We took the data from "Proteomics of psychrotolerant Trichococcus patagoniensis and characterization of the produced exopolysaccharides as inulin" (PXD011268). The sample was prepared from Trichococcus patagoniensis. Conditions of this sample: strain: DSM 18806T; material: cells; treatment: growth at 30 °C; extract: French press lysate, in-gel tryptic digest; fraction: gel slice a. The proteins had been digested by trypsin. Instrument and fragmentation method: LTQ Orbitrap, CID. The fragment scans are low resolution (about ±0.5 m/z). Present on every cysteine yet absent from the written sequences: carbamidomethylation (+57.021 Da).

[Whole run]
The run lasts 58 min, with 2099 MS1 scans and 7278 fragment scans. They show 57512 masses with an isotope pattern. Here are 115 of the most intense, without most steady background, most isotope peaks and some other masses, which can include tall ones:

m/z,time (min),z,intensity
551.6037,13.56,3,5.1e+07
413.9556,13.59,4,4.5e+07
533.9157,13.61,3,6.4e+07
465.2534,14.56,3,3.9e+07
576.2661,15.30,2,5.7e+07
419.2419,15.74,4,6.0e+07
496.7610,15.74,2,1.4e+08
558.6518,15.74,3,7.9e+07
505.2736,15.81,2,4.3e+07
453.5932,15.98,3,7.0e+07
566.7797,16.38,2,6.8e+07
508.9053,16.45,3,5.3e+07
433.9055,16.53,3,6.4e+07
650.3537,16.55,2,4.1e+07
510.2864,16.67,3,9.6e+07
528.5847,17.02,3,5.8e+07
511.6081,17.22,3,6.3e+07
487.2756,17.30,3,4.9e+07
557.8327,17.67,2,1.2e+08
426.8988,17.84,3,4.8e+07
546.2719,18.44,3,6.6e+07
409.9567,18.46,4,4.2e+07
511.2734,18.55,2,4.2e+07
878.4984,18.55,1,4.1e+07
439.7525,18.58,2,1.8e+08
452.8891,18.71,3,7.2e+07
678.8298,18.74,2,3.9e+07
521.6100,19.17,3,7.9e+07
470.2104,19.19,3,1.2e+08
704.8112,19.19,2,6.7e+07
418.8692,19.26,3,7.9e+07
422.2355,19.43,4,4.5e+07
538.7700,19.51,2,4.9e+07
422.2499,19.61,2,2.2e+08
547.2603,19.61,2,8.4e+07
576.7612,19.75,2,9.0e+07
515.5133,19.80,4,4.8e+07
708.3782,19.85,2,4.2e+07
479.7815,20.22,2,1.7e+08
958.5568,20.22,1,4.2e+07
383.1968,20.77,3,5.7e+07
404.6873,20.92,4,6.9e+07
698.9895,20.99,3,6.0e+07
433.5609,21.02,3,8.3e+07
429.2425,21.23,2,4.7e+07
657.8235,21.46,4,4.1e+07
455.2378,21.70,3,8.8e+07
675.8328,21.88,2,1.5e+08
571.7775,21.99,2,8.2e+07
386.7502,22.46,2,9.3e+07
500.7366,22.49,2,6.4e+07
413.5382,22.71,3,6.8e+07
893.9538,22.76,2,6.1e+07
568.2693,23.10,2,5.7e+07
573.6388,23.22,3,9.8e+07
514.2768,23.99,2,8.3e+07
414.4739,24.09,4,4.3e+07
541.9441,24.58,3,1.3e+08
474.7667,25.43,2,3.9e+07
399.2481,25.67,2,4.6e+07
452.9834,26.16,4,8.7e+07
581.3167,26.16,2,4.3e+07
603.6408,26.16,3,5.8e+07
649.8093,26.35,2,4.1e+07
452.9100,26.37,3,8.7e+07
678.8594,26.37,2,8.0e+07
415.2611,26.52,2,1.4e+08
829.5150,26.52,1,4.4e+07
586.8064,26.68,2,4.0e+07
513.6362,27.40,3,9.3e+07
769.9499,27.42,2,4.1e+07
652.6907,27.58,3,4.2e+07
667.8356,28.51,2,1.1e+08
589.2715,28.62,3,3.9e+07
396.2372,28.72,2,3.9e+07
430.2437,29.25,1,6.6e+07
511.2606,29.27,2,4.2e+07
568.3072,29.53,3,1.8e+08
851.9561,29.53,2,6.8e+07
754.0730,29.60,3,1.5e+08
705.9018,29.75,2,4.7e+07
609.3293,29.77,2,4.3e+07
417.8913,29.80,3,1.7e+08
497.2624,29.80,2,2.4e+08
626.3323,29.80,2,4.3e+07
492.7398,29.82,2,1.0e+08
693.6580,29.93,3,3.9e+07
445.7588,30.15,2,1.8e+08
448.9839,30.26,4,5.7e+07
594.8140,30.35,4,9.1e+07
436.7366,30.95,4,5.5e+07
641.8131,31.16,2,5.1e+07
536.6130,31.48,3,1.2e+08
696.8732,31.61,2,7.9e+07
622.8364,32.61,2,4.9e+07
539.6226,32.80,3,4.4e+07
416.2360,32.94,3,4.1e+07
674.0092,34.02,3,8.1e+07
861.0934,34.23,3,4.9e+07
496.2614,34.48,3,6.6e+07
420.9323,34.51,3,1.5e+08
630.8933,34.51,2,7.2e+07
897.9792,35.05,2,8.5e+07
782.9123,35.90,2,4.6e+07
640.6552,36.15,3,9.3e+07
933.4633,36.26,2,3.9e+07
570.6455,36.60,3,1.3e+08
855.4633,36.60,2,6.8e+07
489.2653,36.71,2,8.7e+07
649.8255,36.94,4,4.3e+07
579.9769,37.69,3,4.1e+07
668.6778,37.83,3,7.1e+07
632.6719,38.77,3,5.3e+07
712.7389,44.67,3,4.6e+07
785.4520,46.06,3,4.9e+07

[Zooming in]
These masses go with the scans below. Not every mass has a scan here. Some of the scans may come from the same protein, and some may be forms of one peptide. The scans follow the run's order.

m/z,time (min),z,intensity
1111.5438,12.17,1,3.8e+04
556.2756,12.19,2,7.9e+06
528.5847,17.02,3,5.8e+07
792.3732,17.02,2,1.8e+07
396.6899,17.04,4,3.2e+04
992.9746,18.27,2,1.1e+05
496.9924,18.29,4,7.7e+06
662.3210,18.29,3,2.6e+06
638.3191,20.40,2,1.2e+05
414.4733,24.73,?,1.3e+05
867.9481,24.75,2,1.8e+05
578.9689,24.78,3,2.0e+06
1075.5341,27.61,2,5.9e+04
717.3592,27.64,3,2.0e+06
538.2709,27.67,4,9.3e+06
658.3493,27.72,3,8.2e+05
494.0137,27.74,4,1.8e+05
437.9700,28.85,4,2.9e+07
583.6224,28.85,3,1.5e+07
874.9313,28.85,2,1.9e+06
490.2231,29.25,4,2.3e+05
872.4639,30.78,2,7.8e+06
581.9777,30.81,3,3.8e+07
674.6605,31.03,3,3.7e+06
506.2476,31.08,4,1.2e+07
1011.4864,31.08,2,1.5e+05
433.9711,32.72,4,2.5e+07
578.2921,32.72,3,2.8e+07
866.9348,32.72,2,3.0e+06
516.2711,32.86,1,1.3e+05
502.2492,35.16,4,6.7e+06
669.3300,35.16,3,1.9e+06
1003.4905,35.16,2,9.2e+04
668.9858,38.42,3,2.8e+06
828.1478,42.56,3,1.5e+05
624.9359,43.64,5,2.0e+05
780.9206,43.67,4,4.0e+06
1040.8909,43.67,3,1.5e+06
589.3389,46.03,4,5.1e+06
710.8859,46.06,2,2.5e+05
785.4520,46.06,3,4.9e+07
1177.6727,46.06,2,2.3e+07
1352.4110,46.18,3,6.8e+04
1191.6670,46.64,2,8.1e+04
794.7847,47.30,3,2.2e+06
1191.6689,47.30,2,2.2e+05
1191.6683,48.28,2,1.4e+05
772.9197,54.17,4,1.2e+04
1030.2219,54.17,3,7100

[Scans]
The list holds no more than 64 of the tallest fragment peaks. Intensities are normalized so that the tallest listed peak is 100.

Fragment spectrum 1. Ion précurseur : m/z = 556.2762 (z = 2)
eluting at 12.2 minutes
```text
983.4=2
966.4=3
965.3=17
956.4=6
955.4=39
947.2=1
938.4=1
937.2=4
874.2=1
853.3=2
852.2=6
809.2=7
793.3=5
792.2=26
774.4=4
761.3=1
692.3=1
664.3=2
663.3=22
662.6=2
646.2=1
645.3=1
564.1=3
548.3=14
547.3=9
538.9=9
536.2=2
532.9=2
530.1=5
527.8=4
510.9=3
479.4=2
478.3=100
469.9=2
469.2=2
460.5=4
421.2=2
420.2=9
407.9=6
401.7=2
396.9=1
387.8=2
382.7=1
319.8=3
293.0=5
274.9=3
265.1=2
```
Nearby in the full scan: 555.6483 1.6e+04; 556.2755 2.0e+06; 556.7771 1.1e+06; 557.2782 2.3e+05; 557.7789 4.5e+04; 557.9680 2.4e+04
Top hit: GVYEDKCIK
Match confidence: 99%
Protein: Aldehyde-alcohol dehydrogenase (C8U37_1337, A0A2T5I843)
Ion assignments: 478.3: y7^2+, 955.4: y7, 792.2: y6, 663.3: y5, 965.3: b8, 548.3: y4, 420.2: y3, 547.3: parent-H2O^2+, 956.4: y7 M+1, 852.2: b7, 530.1: y4-H2O, 793.3: y6 M+1, 527.8: y8^2+, 774.4: y6-H2O, 966.4: b8 M+1, 564.1: b5, 421.2: y3 M+1, 853.3: b7 M+1

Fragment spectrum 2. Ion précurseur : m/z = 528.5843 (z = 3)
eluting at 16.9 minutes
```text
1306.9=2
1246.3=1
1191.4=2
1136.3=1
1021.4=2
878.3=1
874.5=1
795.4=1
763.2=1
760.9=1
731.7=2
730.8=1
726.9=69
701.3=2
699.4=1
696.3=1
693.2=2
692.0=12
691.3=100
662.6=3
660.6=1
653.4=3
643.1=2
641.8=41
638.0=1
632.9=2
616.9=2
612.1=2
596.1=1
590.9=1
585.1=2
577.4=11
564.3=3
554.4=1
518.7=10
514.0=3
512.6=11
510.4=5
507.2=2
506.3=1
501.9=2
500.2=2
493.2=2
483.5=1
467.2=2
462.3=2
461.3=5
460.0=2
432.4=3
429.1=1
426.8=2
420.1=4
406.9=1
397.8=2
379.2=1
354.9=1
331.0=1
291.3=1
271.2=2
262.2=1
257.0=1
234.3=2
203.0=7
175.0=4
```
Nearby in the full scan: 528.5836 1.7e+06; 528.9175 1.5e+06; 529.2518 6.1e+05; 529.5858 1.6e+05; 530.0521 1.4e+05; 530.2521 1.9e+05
Top hit: MAVEETGRGVYEDK
Match confidence: 99%
Protein: Aldehyde-alcohol dehydrogenase (C8U37_1337, A0A2T5I843)
Ion assignments: 691.3: y12^2+, 726.9: y13^2+, 641.8: y11^2+, 512.6: y9^2+, 577.4: y10^2+, 203.0: b2, 461.3: y12^3+, 175.0: a2, 653.4: y5, 632.9: y11-H2O^2+

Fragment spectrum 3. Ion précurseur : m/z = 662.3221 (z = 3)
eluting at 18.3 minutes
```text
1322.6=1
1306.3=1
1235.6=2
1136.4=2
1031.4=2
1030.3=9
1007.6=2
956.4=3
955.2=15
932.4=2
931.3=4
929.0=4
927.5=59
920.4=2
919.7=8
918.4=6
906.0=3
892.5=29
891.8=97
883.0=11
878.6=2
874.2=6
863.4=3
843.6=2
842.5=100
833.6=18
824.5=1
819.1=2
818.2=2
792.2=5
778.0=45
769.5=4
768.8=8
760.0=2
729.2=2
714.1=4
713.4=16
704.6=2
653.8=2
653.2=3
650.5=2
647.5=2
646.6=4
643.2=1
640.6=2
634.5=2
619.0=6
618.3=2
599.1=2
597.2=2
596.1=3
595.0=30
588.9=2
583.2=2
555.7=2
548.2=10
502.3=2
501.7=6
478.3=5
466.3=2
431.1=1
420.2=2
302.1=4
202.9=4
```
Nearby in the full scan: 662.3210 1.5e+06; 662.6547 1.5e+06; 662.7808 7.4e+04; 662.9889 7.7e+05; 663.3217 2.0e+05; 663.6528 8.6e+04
Against scan 2, the neutral mass is about 401.21 Da heavier. The peaks in common include that scan's b2. Moved by the same mass, divided by the ion's charge: scan 2's y9^2+ to 713.4 (y12^2+ here), y10^2+ to 778.0 (y13^2+ here), y11^2+ to 842.5 (y14^2+ here), y12^2+ to 891.8 (y15^2+ here), y12^3+ to 595.0 (y15^3+ here).
Top hit: MAVEETGRGVYEDKCIK
Match confidence: 99%
Protein: Aldehyde-alcohol dehydrogenase (C8U37_1337, A0A2T5I843)
Ion assignments: 842.5: y14^2+, 891.8: y15^2+, 927.5: y16^2+, 778.0: y13^2+, 595.0: y15^3+, 833.6: y14-H2O^2+ or y14-NH3^2+, 713.4: y12^2+, 955.2: y7, 883.0: y15-H2O^2+, 548.2: y4, 1030.3: b10, 768.8: y13-H2O^2+, 919.7: b16^2+, 918.4: y16-H2O^2+, 874.2: b8, 792.2: y6, 931.3: b9, 202.9: b2, 302.1: b3, 863.4: b15^2+, 420.2: y3, 932.4: b9 M+1, 1031.4: b10 M+1

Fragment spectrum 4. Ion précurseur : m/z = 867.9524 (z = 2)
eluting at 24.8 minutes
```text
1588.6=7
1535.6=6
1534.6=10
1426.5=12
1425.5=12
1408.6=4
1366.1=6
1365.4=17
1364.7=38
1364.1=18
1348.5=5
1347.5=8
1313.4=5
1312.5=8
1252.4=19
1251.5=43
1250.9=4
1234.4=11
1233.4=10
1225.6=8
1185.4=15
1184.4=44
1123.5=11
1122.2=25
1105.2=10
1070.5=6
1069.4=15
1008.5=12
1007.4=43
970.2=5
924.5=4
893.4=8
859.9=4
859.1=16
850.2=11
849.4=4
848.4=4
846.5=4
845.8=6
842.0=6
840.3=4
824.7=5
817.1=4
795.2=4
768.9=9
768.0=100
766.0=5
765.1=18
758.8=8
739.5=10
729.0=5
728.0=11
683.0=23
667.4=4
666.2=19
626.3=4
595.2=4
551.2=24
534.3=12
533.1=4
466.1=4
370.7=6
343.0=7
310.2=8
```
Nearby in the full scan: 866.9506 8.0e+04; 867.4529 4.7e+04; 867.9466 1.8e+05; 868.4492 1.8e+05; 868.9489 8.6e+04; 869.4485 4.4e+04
Top hit: TVGIIEDNKVDQIM[+31.9898]K
Match confidence: 90%
Protein: Aldehyde-alcohol dehydrogenase (C8U37_1337, A0A2T5I843)
Ion assignments: 768.0: y13^2+, 1184.4: b11, 1007.4: y8, 1251.5: y10, 1364.7: y11, 1122.2: y9, 551.2: y4, 683.0: y11^2+, 666.2: y5, 1252.4: y10 M+1, 765.1: y6, 859.1: parent-H2O^2+, 1069.4: b10, 1185.4: b11 M+1, 1426.5: b13 M+1, 1008.5: y8 M+1, 1425.5: b13, 1234.4: y10-NH3, 728.0: b7, 1534.6: y13, 739.5: y12^2+, 1233.4: y10-H2O, 310.2: y2, 1347.5: y11-NH3, 893.4: y7, 758.8: y13-H2O^2+, 1312.5: b12, 1588.6: b14, 343.0: a4, 1070.5: b10 M+1, 1535.6: y13 M+1, 729.0: b7 M+1, 970.2: b9, 1313.4: b12 M+1, 766.0: y6 M+1, 1348.5: y11-NH3 M+1, 533.1: y4-H2O, 595.2: b6-H2O, 466.1: b5-H2O, 626.3: y10^2+, 1408.6: b13-NH3

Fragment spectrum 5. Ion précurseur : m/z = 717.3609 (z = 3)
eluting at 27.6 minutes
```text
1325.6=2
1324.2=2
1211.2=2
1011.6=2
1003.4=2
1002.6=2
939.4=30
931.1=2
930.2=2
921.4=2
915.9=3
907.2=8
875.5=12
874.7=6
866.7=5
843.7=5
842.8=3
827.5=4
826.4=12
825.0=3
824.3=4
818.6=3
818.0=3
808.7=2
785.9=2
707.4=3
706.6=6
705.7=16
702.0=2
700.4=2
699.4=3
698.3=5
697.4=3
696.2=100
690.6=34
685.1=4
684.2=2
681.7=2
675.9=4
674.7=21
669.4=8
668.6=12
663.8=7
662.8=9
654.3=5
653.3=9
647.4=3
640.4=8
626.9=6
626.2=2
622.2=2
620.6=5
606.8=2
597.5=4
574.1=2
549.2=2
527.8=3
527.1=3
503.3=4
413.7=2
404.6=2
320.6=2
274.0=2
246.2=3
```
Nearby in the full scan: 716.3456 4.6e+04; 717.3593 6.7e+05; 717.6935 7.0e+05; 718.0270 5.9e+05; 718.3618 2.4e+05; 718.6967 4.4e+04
Top hit: CIKNM[+15.9949]YAAENIWHSIRK
Match confidence: 99%
Protein: Aldehyde-alcohol dehydrogenase (C8U37_1337, A0A2T5I843)
Ion assignments: 939.4: y7, 826.4: y6 or b6, 668.6: b16^3+, 662.8: b11^2+ or y11^2+, 640.4: y5, 824.3: b13^2+, 503.3: y4, 527.1: y8^2+, 818.0: y13^2+, 246.2: a2, 274.0: b2, 921.4: y7-H2O, 1211.2: b10

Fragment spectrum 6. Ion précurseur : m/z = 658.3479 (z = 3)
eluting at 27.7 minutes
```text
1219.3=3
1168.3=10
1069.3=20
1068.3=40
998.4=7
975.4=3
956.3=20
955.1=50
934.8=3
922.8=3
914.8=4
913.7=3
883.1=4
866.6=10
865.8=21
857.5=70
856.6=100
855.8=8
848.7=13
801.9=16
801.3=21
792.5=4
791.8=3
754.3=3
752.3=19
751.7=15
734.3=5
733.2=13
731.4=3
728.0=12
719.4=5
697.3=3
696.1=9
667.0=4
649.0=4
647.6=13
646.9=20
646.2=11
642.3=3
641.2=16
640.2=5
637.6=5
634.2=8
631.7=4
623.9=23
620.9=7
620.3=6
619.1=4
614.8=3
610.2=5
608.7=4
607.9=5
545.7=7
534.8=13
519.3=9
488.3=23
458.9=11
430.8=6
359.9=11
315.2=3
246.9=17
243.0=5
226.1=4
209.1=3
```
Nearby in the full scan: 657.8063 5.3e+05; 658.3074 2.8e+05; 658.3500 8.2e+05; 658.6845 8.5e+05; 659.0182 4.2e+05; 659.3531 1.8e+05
Top hit: NKT[+27.9949]VGIIEDNKVDQIMK
Match confidence: 90%
Protein: Aldehyde-alcohol dehydrogenase (C8U37_1337, A0A2T5I843)
Ion assignments: 488.3: y8^2+, 865.8: y15^2+, 801.3: y14^2+, 752.3: y13^2+, 641.2: b6, 534.8: y14^3+, 733.2: y6, 848.7: b15^2+, 728.0: b13^2+, 519.3: y4, 634.2: y5, 998.4: b9, 620.9: b11^2+, 734.3: y6 M+1, 243.0: b2, 610.2: y10^2+, 226.1: b2-NH3, 667.0: y11^2+, 754.3: b7, 791.8: b14^2+, 975.4: y8, 642.3: b6 M+1

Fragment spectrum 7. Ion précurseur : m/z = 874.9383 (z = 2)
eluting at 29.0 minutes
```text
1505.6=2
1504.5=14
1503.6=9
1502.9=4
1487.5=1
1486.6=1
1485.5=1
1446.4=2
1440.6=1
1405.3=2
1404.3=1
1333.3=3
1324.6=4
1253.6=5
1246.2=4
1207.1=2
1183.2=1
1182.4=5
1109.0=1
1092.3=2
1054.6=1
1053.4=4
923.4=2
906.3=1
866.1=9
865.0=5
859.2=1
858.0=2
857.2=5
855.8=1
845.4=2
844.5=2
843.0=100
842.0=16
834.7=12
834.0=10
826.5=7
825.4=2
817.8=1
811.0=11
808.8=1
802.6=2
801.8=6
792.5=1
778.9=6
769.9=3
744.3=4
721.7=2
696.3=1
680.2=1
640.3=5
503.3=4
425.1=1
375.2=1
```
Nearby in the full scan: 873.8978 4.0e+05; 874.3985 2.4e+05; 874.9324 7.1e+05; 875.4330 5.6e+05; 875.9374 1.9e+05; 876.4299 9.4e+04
Top hit: NM[+15.9949]YAAENIWHSIRK
Match confidence: 99%
Protein: Aldehyde-alcohol dehydrogenase (C8U37_1337, A0A2T5I843)
Ion assignments: 866.1: parent-H2O^2+, 826.5: y6, 801.8: b13^2+, 1182.4: y9, 640.3: y5, 1253.6: y10, 1246.2: b10, 1053.4: y8, 503.3: y4, 744.3: y12^2+, 1324.6: y11, 1333.3: b11, 1054.6: y8 M+1

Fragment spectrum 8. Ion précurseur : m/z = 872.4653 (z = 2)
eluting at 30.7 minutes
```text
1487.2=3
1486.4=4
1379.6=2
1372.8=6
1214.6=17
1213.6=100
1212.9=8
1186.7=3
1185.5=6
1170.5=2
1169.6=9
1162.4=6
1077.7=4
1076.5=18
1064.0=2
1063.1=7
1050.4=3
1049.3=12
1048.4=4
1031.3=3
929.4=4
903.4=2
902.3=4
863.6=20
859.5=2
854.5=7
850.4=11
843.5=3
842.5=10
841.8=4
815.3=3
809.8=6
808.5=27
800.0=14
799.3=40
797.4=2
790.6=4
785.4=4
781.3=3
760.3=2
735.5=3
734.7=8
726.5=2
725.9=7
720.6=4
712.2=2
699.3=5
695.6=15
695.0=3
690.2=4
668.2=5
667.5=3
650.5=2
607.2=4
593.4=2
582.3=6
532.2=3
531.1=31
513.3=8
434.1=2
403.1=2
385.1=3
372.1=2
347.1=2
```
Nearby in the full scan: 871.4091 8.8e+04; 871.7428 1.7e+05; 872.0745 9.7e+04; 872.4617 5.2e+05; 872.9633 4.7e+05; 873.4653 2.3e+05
Top hit: TRNPIIFSFHPSAEK
Match confidence: 99%
Protein: Aldehyde-alcohol dehydrogenase (C8U37_1337, A0A2T5I843)
Ion assignments: 1213.6: b10, 799.3: b14^2+, 531.1: y5, 863.6: parent-H2O^2+, 1076.5: b9, 1214.6: b10 M+1, 695.6: b6, 1049.3: y9, 842.5: b7, 513.3: y5-H2O, 582.3: b5, 1372.8: y12, 1162.4: y10, 668.2: y6, 1077.7: b9 M+1, 929.4: b8, 902.3: y8, 1050.4: y9 M+1, 1031.3: y9-H2O, 843.5: b7 M+1, 815.3: y7, 532.2: y5 M+1, 1379.6: b12-H2O, 372.1: b3, 347.1: y3, 434.1: y4, 903.4: y8 M+1, 797.4: y7-H2O

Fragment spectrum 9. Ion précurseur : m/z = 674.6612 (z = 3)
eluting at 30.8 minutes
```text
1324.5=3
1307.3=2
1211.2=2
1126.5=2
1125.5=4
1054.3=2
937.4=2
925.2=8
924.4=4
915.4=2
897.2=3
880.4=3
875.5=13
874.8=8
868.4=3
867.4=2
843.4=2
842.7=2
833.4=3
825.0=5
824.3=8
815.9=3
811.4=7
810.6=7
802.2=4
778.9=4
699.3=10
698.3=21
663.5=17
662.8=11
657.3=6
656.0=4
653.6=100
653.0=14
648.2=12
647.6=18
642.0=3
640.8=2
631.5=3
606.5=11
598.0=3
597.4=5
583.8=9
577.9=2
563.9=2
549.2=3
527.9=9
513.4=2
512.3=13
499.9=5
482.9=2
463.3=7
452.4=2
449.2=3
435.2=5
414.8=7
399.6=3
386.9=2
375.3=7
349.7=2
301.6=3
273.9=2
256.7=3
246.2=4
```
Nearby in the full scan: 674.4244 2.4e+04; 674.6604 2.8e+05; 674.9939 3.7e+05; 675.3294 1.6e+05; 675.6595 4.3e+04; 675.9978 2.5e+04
Against scan 5, this peptide measures about 128.10 Da lighter. Shared peaks include scan 5's b13^2+. Moved by the same mass: that scan's y4 to 375.3 (y3 here), y5 to 512.3 (y4 here), y7 to 811.4 (y6 here).
Top hit: CIKNM[+15.9949]YAAENIWHSIR
Match confidence: 99%
Protein: Aldehyde-alcohol dehydrogenase (C8U37_1337, A0A2T5I843)
Ion assignments: 653.6: b11-H2O^2+, 698.3: y5, 512.3: y4, 606.5: b10^2+, 662.8: b11^2+, 699.3: y5 M+1, 583.8: y14^3+, 527.9: y8^2+, 824.3: b13^2+, 874.8: y14^2+, 811.4: y6, 375.3: y3, 1125.5: y9, 924.4: b15^2+, 549.2: b9^2+, 449.2: b7^2+, 1324.5: b11, 1126.5: y9 M+1, 513.4: y4 M+1

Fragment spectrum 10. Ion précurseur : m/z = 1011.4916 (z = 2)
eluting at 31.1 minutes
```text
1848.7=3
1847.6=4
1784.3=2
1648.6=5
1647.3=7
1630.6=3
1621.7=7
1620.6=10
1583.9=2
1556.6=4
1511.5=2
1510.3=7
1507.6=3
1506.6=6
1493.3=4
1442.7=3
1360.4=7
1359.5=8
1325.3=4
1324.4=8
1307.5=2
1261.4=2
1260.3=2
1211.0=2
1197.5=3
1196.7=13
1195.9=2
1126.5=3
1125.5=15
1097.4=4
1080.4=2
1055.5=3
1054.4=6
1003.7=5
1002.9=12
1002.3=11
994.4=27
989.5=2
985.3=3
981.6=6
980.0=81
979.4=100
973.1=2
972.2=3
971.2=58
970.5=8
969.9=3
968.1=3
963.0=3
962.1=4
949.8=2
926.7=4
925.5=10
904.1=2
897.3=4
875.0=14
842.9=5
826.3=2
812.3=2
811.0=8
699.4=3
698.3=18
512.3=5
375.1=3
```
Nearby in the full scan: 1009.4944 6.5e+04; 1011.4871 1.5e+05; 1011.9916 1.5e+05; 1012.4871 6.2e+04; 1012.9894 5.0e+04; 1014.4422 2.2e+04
Same neutral mass as scan 9, at another charge and at about the same time. Shared peaks include that scan's b11, y3, y4, y5, y9 and y14^2+.
Top hit: CIKNM[+15.9949]YAAENIWHSIR
Match confidence: 99%
Protein: Aldehyde-alcohol dehydrogenase (C8U37_1337, A0A2T5I843)
Ion assignments: 698.3: y5, 1125.5: y9, 875.0: y14^2+, 1196.7: y10, 1002.3: parent-H2O^2+, 1620.6: y13, 925.5: y7, 1359.5: y11, 811.0: y13^2+, 1324.4: b11, 1621.7: y13 M+1, 1360.4: y11 M+1, 1506.6: y12, 1054.4: y8, 512.3: y4, 1847.6: b15, 897.3: b7, 1325.3: b11 M+1, 1097.4: b9, 926.7: y7 M+1, 1126.5: y9 M+1, 1507.6: y12 M+1, 699.4: y5 M+1, 968.1: b8, 1630.6: b13-NH3, 1055.5: y8 M+1, 1848.7: b15 M+1, 375.1: y3, 826.3: b6, 1307.5: b11-NH3, 1080.4: b9-NH3

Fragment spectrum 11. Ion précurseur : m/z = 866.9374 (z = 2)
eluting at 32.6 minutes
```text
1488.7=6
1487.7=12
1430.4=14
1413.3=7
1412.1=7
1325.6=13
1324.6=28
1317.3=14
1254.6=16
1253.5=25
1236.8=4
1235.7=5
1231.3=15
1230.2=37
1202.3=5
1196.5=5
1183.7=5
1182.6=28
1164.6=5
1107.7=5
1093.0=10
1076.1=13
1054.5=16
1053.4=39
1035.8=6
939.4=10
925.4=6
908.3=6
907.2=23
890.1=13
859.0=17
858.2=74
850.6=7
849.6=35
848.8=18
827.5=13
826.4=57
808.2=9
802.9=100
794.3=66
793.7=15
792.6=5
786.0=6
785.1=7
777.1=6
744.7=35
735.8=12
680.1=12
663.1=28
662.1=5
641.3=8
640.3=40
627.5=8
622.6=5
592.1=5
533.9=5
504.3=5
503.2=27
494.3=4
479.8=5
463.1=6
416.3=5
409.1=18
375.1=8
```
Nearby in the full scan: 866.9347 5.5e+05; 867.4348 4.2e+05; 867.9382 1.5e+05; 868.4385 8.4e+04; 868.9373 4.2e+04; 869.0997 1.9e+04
Against scan 7, this peptide measures about 16.00 Da lighter. Recurring here: scan 7's y4, y5, y6, y8, y9, y10, y11 and y12^2+. Shifted by that mass: scan 7's b10 to 1230.2, b11 to 1317.3.
Top hit: NMYAAENIWHSIRK
Match confidence: 99%
Protein: Aldehyde-alcohol dehydrogenase (C8U37_1337, A0A2T5I843)
Ion assignments: 858.2: parent-H2O^2+, 794.3: b7, 826.4: y6, 640.3: y5, 1053.4: y8, 1230.2: b10, 744.7: y12^2+, 1182.6: y9, 1324.6: y11, 663.1: b6-NH3 or y11^2+, 503.2: y4, 1253.5: y10, 907.2: b8, 409.1: b3, 1254.6: y10 M+1, 1054.5: y8 M+1, 1231.3: b10 M+1, 1317.3: b11, 1430.4: b12, 827.5: y6 M+1, 1325.6: y11 M+1, 680.1: b6, 1487.7: y12, 939.4: y7, 641.3: y5 M+1, 627.5: y10^2+, 1488.7: y12 M+1, 908.3: b8 M+1, 463.1: b4-NH3, 777.1: b7-NH3, 1235.7: y10-H2O, 662.1: b6-H2O, 1183.7: y9 M+1, 1164.6: y9-H2O, 504.3: y4 M+1, 416.3: y3, 1236.8: y10-H2O M+1

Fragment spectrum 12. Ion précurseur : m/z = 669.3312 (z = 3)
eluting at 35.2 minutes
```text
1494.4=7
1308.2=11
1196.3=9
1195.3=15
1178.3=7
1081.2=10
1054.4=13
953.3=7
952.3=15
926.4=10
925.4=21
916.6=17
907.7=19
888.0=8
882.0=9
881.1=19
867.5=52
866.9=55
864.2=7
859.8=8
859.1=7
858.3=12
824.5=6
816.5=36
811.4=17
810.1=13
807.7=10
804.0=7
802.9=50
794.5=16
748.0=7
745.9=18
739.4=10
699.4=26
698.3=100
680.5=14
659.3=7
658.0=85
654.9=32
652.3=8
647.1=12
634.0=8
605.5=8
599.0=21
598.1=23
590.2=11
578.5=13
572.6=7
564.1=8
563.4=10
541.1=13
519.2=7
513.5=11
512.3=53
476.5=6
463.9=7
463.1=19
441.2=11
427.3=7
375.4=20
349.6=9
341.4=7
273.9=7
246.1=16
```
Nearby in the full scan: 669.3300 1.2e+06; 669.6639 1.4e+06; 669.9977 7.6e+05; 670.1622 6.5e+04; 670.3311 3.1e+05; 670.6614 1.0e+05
Against scan 9, the neutral mass is about 15.99 Da lighter. Shared peaks include that scan's y3, y4, y5 and y6. Shifted by that mass, divided by the ion's charge: that scan's b7^2+ to 441.2, b9^2+ to 541.1, b10^2+ to 598.1, b11^2+ to 654.9, b13^2+ to 816.5.
Top hit: CIKNMYAAENIWHSIR
Match confidence: 99%
Protein: Aldehyde-alcohol dehydrogenase (C8U37_1337, A0A2T5I843)
Ion assignments: 698.3: y5, 866.9: y14^2+, 512.3: y4, 802.9: y13^2+, 816.5: b13^2+, 654.9: b11^2+, 699.4: y5 M+1, 598.1: b10^2+, 925.4: y7, 375.4: y3, 463.1: y7^2+, 745.9: y12^2+, 916.6: b15^2+, 811.4: y6, 246.1: a2, 952.3: b8, 1195.3: b10, 680.5: y11^2+, 810.1: b6, 578.5: y14^3+, 1054.4: y8, 541.1: b9^2+, 647.1: b5, 441.2: b7^2+, 513.5: y4 M+1, 1081.2: b9, 926.4: y7 M+1, 563.4: y9^2+, 349.6: y5^2+, 1196.3: b10 M+1, 859.8: b14^2+, 953.3: b8 M+1, 1494.4: b12, 748.0: b12^2+, 273.9: b2, 864.2: b7-NH3, 476.5: b8^2+

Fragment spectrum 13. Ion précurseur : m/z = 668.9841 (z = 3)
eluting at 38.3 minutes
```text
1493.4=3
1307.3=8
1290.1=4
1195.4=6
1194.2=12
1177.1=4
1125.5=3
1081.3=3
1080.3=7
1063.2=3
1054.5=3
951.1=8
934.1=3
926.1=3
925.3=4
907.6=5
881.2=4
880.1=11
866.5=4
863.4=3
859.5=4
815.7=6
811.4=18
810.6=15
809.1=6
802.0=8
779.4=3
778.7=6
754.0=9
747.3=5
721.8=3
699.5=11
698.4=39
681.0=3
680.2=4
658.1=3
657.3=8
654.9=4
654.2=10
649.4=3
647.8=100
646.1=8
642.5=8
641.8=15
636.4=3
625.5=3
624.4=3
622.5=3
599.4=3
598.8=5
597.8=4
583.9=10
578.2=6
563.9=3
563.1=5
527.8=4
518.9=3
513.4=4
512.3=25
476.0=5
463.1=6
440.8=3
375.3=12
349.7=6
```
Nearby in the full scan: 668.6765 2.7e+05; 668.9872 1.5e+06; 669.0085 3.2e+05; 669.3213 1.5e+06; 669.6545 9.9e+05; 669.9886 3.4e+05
Against scan 9, the neutral mass is about 17.03 Da lighter. Shared peaks include that scan's y3, y4, y5, y6, y8^2+ and y9. Shifted by that mass, divided by the ion's charge: that scan's b10^2+ to 597.8, b11 to 1307.3, b11^2+ to 654.2, b13^2+ to 815.7, y14^2+ to 866.5.
Top hit: CIKN[-17.0265]M[+15.9949]YAAENIWHSIR
Match confidence: 75%
Protein: Aldehyde-alcohol dehydrogenase (C8U37_1337, A0A2T5I843), if the peptide is right
Ion assignments: 698.4: y5, 512.3: y4, 811.4: y6, 1194.2: b10, 375.3: y3, 880.1: b7, 699.5: y5 M+1, 654.2: b11^2+, 754.0: y12^2+, 951.1: b8, 1307.3: b11, 646.1: b5, 1080.3: b9, 809.1: b6, 815.7: b13^2+, 563.1: y9^2+, 747.3: b12^2+, 598.8: y10^2+, 476.0: b8^2+, 859.5: b14^2+, 597.8: b10^2+, 513.4: y4 M+1, 881.2: b7 M+1, 527.8: y8^2+, 925.3: y7, 866.5: y14^2+, 1054.5: y8, 1081.3: b9 M+1, 1125.5: y9, 1493.4: b12

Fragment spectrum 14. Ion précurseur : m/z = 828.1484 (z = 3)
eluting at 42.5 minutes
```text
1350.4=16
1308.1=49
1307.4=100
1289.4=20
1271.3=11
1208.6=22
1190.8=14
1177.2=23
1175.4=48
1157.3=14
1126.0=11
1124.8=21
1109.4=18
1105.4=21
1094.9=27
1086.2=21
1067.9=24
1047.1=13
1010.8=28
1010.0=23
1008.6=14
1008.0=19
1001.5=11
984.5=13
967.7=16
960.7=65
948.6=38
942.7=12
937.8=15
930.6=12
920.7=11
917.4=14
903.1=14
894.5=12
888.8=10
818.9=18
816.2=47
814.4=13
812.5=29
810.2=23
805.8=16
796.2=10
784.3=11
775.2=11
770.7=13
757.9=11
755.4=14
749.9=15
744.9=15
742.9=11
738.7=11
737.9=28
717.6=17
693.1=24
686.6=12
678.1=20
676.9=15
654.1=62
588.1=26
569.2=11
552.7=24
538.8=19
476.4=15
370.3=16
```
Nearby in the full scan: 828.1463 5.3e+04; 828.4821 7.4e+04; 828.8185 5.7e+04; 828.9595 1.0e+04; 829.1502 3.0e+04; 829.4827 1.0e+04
Top hit: KVAAPVGVVAGIIPTTNPTSTTIFK
Match confidence: 90%
Protein: Aldehyde-alcohol dehydrogenase (C8U37_1337, A0A2T5I843)
Ion assignments: 1307.4: y12, 654.1: y12^2+, 1175.4: b13, 737.9: b16^2+, 1094.9: b23^2+, 588.1: b13^2+, 1109.4: y10, 1008.6: y20^2+, 930.6: y18^2+, 894.5: y8 or b19^2+, 796.2: y15^2+

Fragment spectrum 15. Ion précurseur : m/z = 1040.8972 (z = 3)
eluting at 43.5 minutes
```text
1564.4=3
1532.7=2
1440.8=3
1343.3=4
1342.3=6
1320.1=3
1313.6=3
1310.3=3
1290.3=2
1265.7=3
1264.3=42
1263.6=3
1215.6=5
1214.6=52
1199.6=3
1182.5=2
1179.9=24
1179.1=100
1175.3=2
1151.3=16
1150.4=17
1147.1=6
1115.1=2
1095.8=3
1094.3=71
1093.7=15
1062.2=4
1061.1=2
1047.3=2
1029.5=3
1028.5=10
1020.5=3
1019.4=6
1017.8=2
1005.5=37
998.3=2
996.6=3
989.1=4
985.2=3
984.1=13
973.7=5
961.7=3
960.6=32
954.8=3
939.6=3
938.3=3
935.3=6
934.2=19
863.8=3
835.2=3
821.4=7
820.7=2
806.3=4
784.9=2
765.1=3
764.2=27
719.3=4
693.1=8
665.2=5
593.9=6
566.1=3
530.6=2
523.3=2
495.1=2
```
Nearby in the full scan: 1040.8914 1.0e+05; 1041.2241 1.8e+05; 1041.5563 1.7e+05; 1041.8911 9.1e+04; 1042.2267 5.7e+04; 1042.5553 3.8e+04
Top hit: VAAPVGVVAGIIPTTNPTSTTIFKAM[+15.9949]ICM[+15.9949]K
Match confidence: 90%
Protein: Aldehyde-alcohol dehydrogenase (C8U37_1337, A0A2T5I843)
Ion assignments: 1179.1: y21^2+, 1094.3: y19^2+, 1214.6: y22^2+, 1264.3: y23^2+, 960.6: y27^3+, 764.2: b9, 934.2: b11, 1150.4: y20^2+, 984.1: y28^3+, 1028.5: y18-H2O^2+, 693.1: b8, 593.9: b7, 935.3: b11 M+1, 938.3: y16^2+, 765.1: b9 M+1, 1313.6: y24^2+, 1047.3: b12, 495.1: b6

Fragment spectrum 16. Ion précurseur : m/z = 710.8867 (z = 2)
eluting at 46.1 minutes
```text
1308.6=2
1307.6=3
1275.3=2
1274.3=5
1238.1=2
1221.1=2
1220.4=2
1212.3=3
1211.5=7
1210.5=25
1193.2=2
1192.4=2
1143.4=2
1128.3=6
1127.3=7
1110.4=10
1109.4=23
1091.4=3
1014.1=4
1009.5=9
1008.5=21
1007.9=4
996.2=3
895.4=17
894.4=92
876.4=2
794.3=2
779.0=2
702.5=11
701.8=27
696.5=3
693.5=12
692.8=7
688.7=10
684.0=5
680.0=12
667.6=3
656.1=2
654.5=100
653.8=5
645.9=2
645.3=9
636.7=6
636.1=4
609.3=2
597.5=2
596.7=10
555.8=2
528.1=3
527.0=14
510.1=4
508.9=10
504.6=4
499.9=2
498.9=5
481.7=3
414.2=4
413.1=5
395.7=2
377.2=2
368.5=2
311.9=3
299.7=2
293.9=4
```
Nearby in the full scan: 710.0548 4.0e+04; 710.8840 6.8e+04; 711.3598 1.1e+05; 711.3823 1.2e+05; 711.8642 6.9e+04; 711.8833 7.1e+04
Compared with scan 14, the neutral mass is about 1061.66 Da lighter. Recurring here: that scan's y10, y12 and y12^2+.
Top hit: IPTTNPTSTTIFK
Match confidence: 99%
Protein: Aldehyde-alcohol dehydrogenase (C8U37_1337, A0A2T5I843)
Ion assignments: 654.5: y12^2+, 894.4: y8, 701.8: parent-H2O^2+, 1210.5: y11, 1109.4: y10, 1008.5: y9, 527.0: b5, 508.9: b5-H2O, 596.7: y11-H2O^2+, 1009.5: y9 M+1, 645.3: y12-H2O^2+, 1211.5: y11 M+1, 1127.3: b11, 1128.3: b11 M+1, 413.1: b4, 1274.3: b12, 504.6: y9^2+, 1307.6: y12, 311.9: b3, 528.1: b5 M+1, 996.2: b10-H2O, 1091.4: y10-H2O, 1308.6: y12 M+1, 609.3: y5, 1275.3: b12 M+1, 794.3: b8-H2O

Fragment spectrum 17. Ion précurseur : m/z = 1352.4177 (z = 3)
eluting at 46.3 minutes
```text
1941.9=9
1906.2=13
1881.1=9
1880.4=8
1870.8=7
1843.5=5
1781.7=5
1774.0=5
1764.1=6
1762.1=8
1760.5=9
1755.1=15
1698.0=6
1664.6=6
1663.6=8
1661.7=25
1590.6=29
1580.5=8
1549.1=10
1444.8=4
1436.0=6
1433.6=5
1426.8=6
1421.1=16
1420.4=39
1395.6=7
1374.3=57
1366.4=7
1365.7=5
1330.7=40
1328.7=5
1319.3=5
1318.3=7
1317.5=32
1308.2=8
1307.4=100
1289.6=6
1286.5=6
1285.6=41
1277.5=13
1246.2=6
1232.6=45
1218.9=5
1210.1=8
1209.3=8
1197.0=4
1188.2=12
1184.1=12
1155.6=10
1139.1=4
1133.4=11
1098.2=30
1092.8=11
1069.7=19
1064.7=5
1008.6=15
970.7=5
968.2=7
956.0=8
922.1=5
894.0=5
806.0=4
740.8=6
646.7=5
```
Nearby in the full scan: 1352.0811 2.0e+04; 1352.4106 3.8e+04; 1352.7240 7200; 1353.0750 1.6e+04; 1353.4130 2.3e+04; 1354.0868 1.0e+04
Top hit: TVGIIEDNKVDQIM[+15.9949]KVAAPVGVVAGIIPTTNPTSTTIFK as its M+1 isotope
Match confidence: 90%
Protein: Aldehyde-alcohol dehydrogenase (C8U37_1337, A0A2T5I843)
Ion assignments: 1307.4: y12, 1374.3: b27^2+, 1232.6: b24^2+, 1285.6: y37^3+, 1420.4: y13, 1317.5: b26^2+, 1098.2: b21^2+, 1590.6: y15, 1661.7: y16, 1069.7: b20^2+, 1008.6: y20^2+ or y9, 1188.2: b23-H2O^2+, 1092.8: y22^2+, 1941.9: b18, 1881.1: b37^2+, 1580.5: b31^2+, 1308.2: y12 M+1, 1870.8: b17, 1289.6: y12-H2O, 1436.0: y28^2+, 1426.8: y28-H2O^2+, 1774.0: b35^2+, 1197.0: b23^2+

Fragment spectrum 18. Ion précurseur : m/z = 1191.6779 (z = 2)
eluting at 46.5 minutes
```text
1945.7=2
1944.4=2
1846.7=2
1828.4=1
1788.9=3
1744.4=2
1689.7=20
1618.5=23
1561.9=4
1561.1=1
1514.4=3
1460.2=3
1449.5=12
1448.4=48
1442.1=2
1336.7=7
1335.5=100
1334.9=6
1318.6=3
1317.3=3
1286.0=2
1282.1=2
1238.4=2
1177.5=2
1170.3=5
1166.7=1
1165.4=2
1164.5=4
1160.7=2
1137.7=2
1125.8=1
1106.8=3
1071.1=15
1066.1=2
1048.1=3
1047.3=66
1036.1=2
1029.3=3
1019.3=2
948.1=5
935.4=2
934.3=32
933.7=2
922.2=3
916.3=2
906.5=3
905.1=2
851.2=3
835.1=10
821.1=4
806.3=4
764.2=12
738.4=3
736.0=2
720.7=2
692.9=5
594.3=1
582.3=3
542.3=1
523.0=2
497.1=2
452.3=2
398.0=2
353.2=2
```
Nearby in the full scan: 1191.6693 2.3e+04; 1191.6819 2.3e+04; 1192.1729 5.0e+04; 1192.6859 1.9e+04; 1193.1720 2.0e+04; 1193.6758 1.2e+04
Top hit: VAAPVGVVAGIIPTTNPTS[+27.9949]TTIFK
Match confidence: 30%
Other contenders: VAAPVGVVAGIIPTTNPTSTT[+27.9949]IFK [25%]; VAAPVGVVAGIIPTTNPT[+27.9949]STTIFK [15%]; VAAPVGVVAGIIPTTNPTST[+27.9949]TIFK [15%]
Protein: Aldehyde-alcohol dehydrogenase (C8U37_1337, A0A2T5I843)
Ion assignments, taking the likeliest candidate: 1335.5: y12, 1047.3: b12, 1448.4: y13, 934.3: b11, 1618.5: y15, 1689.7: y16, 1071.1: y21^2+, 764.2: b9, 1449.5: y13 M+1, 692.9: b8, 821.1: b10, 1048.1: b12 M+1, 922.2: y8, 1029.3: b12-H2O, 906.5: a11, 1788.9: y17, 1317.3: y12-H2O, 1238.4: y11, 905.1: y8-NH3, 1846.7: a20, 736.0: a9, 935.4: b11 M+1

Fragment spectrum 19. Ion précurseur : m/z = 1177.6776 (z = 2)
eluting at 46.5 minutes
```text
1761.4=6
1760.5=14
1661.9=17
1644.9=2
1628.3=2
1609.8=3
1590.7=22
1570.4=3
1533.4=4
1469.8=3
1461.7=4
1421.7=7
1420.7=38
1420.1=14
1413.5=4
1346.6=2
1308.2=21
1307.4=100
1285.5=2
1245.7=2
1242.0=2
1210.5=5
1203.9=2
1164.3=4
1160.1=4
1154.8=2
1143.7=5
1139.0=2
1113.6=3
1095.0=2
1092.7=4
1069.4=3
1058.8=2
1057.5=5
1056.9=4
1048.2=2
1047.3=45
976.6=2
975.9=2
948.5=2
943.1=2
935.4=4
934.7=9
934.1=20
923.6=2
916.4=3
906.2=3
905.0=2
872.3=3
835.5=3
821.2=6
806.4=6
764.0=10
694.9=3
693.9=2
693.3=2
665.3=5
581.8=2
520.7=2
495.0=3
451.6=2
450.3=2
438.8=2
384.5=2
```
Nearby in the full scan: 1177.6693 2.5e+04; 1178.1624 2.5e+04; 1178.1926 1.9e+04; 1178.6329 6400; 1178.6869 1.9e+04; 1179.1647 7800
Against scan 16, this peptide measures about 933.58 Da heavier. The two peak together, so the shorter may have broken off the longer in the ion source. The peaks in common include that scan's y11 and y12. Shifted by that mass: that scan's b3 to 1245.7 (b14 here), b4 to 1346.6 (b15 here).
Top hit: VAAPVGVVAGIIPTTNPTSTTIFK
Match confidence: 99%
Protein: Aldehyde-alcohol dehydrogenase (C8U37_1337, A0A2T5I843)
Ion assignments: 1307.4: y12, 1047.3: b12, 1420.7: y13, 1590.7: y15, 1661.9: y16, 1760.5: y17, 764.0: b9, 934.7: b11, 1421.7: y13 M+1, 1761.4: y17 M+1, 821.2: b10, 1210.5: y11, 665.3: a8, 1056.9: y21^2+, 1092.7: y22^2+, 495.0: b6, 916.4: b11-H2O, 1048.2: b12 M+1, 693.3: b8, 1346.6: b15, 1245.7: b14

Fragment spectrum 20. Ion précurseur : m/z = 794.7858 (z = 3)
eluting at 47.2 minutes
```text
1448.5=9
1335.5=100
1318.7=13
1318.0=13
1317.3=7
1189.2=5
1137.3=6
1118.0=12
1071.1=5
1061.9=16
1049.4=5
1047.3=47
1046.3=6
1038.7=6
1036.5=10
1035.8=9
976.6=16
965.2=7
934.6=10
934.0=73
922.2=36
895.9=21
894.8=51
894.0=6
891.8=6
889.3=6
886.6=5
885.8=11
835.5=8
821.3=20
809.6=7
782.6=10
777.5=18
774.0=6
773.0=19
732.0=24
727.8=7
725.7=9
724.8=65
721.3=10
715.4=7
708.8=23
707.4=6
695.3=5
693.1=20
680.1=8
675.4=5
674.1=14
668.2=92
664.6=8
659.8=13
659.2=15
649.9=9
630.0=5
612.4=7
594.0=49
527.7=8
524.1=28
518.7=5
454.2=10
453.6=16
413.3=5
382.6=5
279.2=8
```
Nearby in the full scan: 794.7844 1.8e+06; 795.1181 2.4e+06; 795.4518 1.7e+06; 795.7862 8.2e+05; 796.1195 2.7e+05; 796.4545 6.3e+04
Top hit: VAAPVGVVAGIIPTTNPT[+27.9949]STTIFK
Match confidence: 30%
Other contenders: VAAPVGVVAGIIPTTNPTS[+27.9949]TTIFK [25%]; VAAPVGVVAGIIPTTNPTST[+27.9949]TIFK [15%]; VAAPVGVVAGIIPTTNPTSTT[+27.9949]IFK [15%]
Protein: Aldehyde-alcohol dehydrogenase (C8U37_1337, A0A2T5I843)
Ion assignments, taking the likeliest candidate: 1335.5: y12, 668.2: y12^2+, 724.8: y13^2+, 894.8: y17^2+, 594.0: b7, 1047.3: b12, 922.2: y8, 524.1: b12^2+, 821.3: b10, 693.1: b8, 1061.9: y21-H2O^2+, 659.2: y12-H2O^2+, 674.1: b15^2+, 885.8: y17-H2O^2+, 1035.8: b22-H2O^2+, 1448.5: y13, 664.6: b15-H2O^2+, 809.6: y15^2+, 1137.3: y10, 518.7: y9^2+, 1071.1: y21^2+

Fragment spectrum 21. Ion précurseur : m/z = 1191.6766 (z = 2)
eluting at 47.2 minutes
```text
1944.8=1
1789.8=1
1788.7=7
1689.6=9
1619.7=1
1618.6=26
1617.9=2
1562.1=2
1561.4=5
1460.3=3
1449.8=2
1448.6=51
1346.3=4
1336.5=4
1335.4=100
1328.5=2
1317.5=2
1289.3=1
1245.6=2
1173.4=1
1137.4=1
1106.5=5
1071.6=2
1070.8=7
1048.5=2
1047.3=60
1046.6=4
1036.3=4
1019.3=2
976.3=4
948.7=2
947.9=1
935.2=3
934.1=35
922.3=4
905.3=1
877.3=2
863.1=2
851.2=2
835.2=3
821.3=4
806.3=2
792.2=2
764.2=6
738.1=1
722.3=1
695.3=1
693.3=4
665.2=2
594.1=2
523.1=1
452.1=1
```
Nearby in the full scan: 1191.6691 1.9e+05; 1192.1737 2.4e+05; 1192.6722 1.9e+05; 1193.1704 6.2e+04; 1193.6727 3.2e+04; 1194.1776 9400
Top hit: VAAPVGVVAGIIPTTNPTS[+27.9949]TTIFK
Match confidence: 35%
Other contenders: VAAPVGVVAGIIPTTNPT[+27.9949]STTIFK [15%]; VAAPVGVVAGIIPTTNPTST[+27.9949]TIFK [15%]; VAAPVGVVAGIIPTTNPTSTT[+27.9949]IFK [15%]
Protein: Aldehyde-alcohol dehydrogenase (C8U37_1337, A0A2T5I843)
Ion assignments, taking the likeliest candidate: 1335.4: y12, 1047.3: b12, 1448.6: y13, 934.1: b11, 1618.6: y15, 1689.6: y16, 1788.7: y17, 1070.8: y21^2+, 764.2: b9, 1561.4: y14, 1106.5: y22^2+, 1336.5: y12 M+1, 1036.3: y9, 922.3: y8, 1346.3: b15, 693.3: b8, 821.3: b10, 935.2: b11 M+1, 1317.5: y12-H2O, 594.1: b7, 665.2: a8, 1245.6: b14, 1048.5: b12 M+1, 1619.7: y15 M+1, 1137.4: y10, 1789.8: y17 M+1

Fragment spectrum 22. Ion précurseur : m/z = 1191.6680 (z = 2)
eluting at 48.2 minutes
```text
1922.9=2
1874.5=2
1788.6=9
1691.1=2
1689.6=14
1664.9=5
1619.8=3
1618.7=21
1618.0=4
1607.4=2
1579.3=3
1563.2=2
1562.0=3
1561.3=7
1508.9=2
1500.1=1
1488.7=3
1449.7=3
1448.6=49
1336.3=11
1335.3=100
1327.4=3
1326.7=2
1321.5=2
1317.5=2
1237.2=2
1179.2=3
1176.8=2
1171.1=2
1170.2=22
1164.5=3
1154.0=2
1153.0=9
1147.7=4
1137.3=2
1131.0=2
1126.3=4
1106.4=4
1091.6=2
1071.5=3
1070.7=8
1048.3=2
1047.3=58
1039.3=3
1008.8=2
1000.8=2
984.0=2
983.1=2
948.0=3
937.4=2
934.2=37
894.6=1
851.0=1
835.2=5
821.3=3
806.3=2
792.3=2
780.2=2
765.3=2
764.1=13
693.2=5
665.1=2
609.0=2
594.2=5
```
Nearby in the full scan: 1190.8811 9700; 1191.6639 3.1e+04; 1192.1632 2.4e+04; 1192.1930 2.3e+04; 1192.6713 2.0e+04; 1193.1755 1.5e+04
Top hit: VAAPVGVVAGIIPTT[+27.9949]NPTSTTIFK
Match confidence: 50%
Other contenders: VAAPVGVVAGIIPT[+27.9949]TNPTSTTIFK [35%]
Protein: Aldehyde-alcohol dehydrogenase (C8U37_1337, A0A2T5I843)
Ion assignments, taking the likeliest candidate: 1335.3: y12, 1047.3: b12, 1448.6: y13, 934.2: b11, 1618.7: y15, 1689.6: y16, 764.1: b9, 1336.3: y12 M+1, 1788.6: y17, 1070.7: y21^2+, 693.2: b8, 594.2: b7, 1126.3: b13-H2O, 1106.4: y22^2+, 1619.8: y15 M+1, 821.3: b10, 1449.7: y13 M+1, 1488.7: b16, 665.1: a8, 1048.3: b12 M+1, 1137.3: y10

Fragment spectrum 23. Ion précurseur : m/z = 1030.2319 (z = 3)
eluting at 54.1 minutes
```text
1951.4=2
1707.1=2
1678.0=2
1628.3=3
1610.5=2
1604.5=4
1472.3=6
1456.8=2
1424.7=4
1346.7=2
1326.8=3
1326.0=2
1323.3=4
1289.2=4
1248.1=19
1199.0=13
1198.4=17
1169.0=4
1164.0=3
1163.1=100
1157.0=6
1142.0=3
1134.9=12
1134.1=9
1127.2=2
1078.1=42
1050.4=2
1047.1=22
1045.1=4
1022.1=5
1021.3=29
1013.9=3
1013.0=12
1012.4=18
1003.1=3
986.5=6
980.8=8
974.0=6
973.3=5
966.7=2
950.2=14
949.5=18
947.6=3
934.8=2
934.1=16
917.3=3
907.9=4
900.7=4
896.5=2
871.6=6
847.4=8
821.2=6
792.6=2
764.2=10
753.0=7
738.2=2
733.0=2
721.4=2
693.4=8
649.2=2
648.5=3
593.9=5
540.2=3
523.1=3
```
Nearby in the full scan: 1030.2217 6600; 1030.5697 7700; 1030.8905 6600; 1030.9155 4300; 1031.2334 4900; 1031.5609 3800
Compared with scan 15, this peptide measures about 32.00 Da lighter. Shared peaks include scan 15's b8, b9 and b11. Moved by the same mass, divided by the ion's charge: that scan's y19^2+ to 1078.1, y21^2+ to 1163.1, y22^2+ to 1198.4, y23^2+ to 1248.1, y27^3+ to 950.2.
Top hit: VAAPVGVVAGIIPTTNPTSTTIFKAMICMK
Match confidence: 90%
Protein: Aldehyde-alcohol dehydrogenase (C8U37_1337, A0A2T5I843)
Ion assignments: 1163.1: y21^2+, 1078.1: y19^2+, 1021.3: y18^2+, 1248.1: y23^2+, 1012.4: y18-H2O^2+, 1198.4: y22^2+, 934.1: b11, 950.2: y27^3+, 1134.9: y20^2+, 764.2: b9, 693.4: b8, 753.0: y6, 821.2: b10, 1610.5: y14-H2O, 1346.7: b15

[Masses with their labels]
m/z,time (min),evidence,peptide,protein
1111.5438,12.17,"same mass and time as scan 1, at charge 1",GVYEDKCIK,Aldehyde-alcohol dehydrogenase (A0A2T5I843)
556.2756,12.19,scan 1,GVYEDKCIK,Aldehyde-alcohol dehydrogenase (A0A2T5I843)
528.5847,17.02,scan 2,MAVEETGRGVYEDK,Aldehyde-alcohol dehydrogenase (A0A2T5I843)
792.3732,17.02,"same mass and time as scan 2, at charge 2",MAVEETGRGVYEDK,Aldehyde-alcohol dehydrogenase (A0A2T5I843)
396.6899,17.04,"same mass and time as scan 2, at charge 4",MAVEETGRGVYEDK,Aldehyde-alcohol dehydrogenase (A0A2T5I843)
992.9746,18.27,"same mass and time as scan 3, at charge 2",MAVEETGRGVYEDKCIK,Aldehyde-alcohol dehydrogenase (A0A2T5I843)
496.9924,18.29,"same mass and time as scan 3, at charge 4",MAVEETGRGVYEDKCIK,Aldehyde-alcohol dehydrogenase (A0A2T5I843)
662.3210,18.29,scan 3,MAVEETGRGVYEDKCIK,Aldehyde-alcohol dehydrogenase (A0A2T5I843)
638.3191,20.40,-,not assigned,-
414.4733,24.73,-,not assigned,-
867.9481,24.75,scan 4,TVGIIEDNKVDQIM[+31.9898]K,Aldehyde-alcohol dehydrogenase (A0A2T5I843)
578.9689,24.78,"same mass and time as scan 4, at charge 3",TVGIIEDNKVDQIM[+31.9898]K,Aldehyde-alcohol dehydrogenase (A0A2T5I843)
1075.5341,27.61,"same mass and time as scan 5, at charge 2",CIKNM[+15.9949]YAAENIWHSIRK,Aldehyde-alcohol dehydrogenase (A0A2T5I843)
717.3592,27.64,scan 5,CIKNM[+15.9949]YAAENIWHSIRK,Aldehyde-alcohol dehydrogenase (A0A2T5I843)
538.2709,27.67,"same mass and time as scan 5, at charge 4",CIKNM[+15.9949]YAAENIWHSIRK,Aldehyde-alcohol dehydrogenase (A0A2T5I843)
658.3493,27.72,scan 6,NKT[+27.9949]VGIIEDNKVDQIMK,Aldehyde-alcohol dehydrogenase (A0A2T5I843)
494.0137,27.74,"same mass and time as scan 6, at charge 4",NKT[+27.9949]VGIIEDNKVDQIMK,Aldehyde-alcohol dehydrogenase (A0A2T5I843)
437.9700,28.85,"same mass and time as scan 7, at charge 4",NM[+15.9949]YAAENIWHSIRK,Aldehyde-alcohol dehydrogenase (A0A2T5I843)
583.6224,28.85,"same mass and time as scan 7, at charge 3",NM[+15.9949]YAAENIWHSIRK,Aldehyde-alcohol dehydrogenase (A0A2T5I843)
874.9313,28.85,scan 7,NM[+15.9949]YAAENIWHSIRK,Aldehyde-alcohol dehydrogenase (A0A2T5I843)
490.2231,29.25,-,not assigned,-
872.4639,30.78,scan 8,TRNPIIFSFHPSAEK,Aldehyde-alcohol dehydrogenase (A0A2T5I843)
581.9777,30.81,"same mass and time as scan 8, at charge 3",TRNPIIFSFHPSAEK,Aldehyde-alcohol dehydrogenase (A0A2T5I843)
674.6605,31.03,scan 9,CIKNM[+15.9949]YAAENIWHSIR,Aldehyde-alcohol dehydrogenase (A0A2T5I843)
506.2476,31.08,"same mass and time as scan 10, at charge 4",CIKNM[+15.9949]YAAENIWHSIR,Aldehyde-alcohol dehydrogenase (A0A2T5I843)
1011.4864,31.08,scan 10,CIKNM[+15.9949]YAAENIWHSIR,Aldehyde-alcohol dehydrogenase (A0A2T5I843)
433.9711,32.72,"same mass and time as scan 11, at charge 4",NMYAAENIWHSIRK,Aldehyde-alcohol dehydrogenase (A0A2T5I843)
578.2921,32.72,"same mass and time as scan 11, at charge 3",NMYAAENIWHSIRK,Aldehyde-alcohol dehydrogenase (A0A2T5I843)
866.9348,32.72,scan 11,NMYAAENIWHSIRK,Aldehyde-alcohol dehydrogenase (A0A2T5I843)
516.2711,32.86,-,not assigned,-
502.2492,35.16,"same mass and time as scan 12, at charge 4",CIKNMYAAENIWHSIR,Aldehyde-alcohol dehydrogenase (A0A2T5I843)
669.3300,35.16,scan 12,CIKNMYAAENIWHSIR,Aldehyde-alcohol dehydrogenase (A0A2T5I843)
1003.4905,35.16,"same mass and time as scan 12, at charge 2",CIKNMYAAENIWHSIR,Aldehyde-alcohol dehydrogenase (A0A2T5I843)
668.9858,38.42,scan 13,CIKN[-17.0265]M[+15.9949]YAAENIWHSIR (uncertain),"Aldehyde-alcohol dehydrogenase (A0A2T5I843), if the peptide is right"
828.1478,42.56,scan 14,KVAAPVGVVAGIIPTTNPTSTTIFK,Aldehyde-alcohol dehydrogenase (A0A2T5I843)
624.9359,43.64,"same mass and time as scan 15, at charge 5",VAAPVGVVAGIIPTTNPTSTTIFKAM[+15.9949]ICM[+15.9949]K,Aldehyde-alcohol dehydrogenase (A0A2T5I843)
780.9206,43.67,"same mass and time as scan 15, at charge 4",VAAPVGVVAGIIPTTNPTSTTIFKAM[+15.9949]ICM[+15.9949]K,Aldehyde-alcohol dehydrogenase (A0A2T5I843)
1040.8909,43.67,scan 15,VAAPVGVVAGIIPTTNPTSTTIFKAM[+15.9949]ICM[+15.9949]K,Aldehyde-alcohol dehydrogenase (A0A2T5I843)
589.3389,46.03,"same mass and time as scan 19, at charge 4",VAAPVGVVAGIIPTTNPTSTTIFK,Aldehyde-alcohol dehydrogenase (A0A2T5I843)
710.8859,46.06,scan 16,IPTTNPTSTTIFK,Aldehyde-alcohol dehydrogenase (A0A2T5I843)
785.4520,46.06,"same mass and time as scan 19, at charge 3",VAAPVGVVAGIIPTTNPTSTTIFK,Aldehyde-alcohol dehydrogenase (A0A2T5I843)
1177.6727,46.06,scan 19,VAAPVGVVAGIIPTTNPTSTTIFK,Aldehyde-alcohol dehydrogenase (A0A2T5I843)
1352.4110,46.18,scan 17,TVGIIEDNKVDQIM[+15.9949]KVAAPVGVVAGIIPTTNPTSTTIFK as its M+1 isotope,Aldehyde-alcohol dehydrogenase (A0A2T5I843)
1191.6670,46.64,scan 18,VAAPVGVVAGIIPTTNPTS[+27.9949]TTIFK (site uncertain),Aldehyde-alcohol dehydrogenase (A0A2T5I843)
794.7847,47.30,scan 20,VAAPVGVVAGIIPTTNPT[+27.9949]STTIFK (site uncertain),Aldehyde-alcohol dehydrogenase (A0A2T5I843)
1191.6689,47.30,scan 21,VAAPVGVVAGIIPTTNPTS[+27.9949]TTIFK (site uncertain),Aldehyde-alcohol dehydrogenase (A0A2T5I843)
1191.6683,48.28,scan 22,VAAPVGVVAGIIPTT[+27.9949]NPTSTTIFK (site uncertain),Aldehyde-alcohol dehydrogenase (A0A2T5I843)
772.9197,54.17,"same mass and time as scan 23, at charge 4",VAAPVGVVAGIIPTTNPTSTTIFKAMICMK,Aldehyde-alcohol dehydrogenase (A0A2T5I843)
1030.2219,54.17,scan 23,VAAPVGVVAGIIPTTNPTSTTIFKAMICMK,Aldehyde-alcohol dehydrogenase (A0A2T5I843)

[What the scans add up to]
- Scans 1, 2, 3, 4, 5, 6, 7, 8, 9, 10, 11, 12, 14, 15, 16, 17, 18, 19, 20, 21, 22 and 23: 14 peptides of Aldehyde-alcohol dehydrogenase (C8U37_1337, A0A2T5I843). These scans cover residues 64-156 of its 867 residues. Scan 13 may belong here too.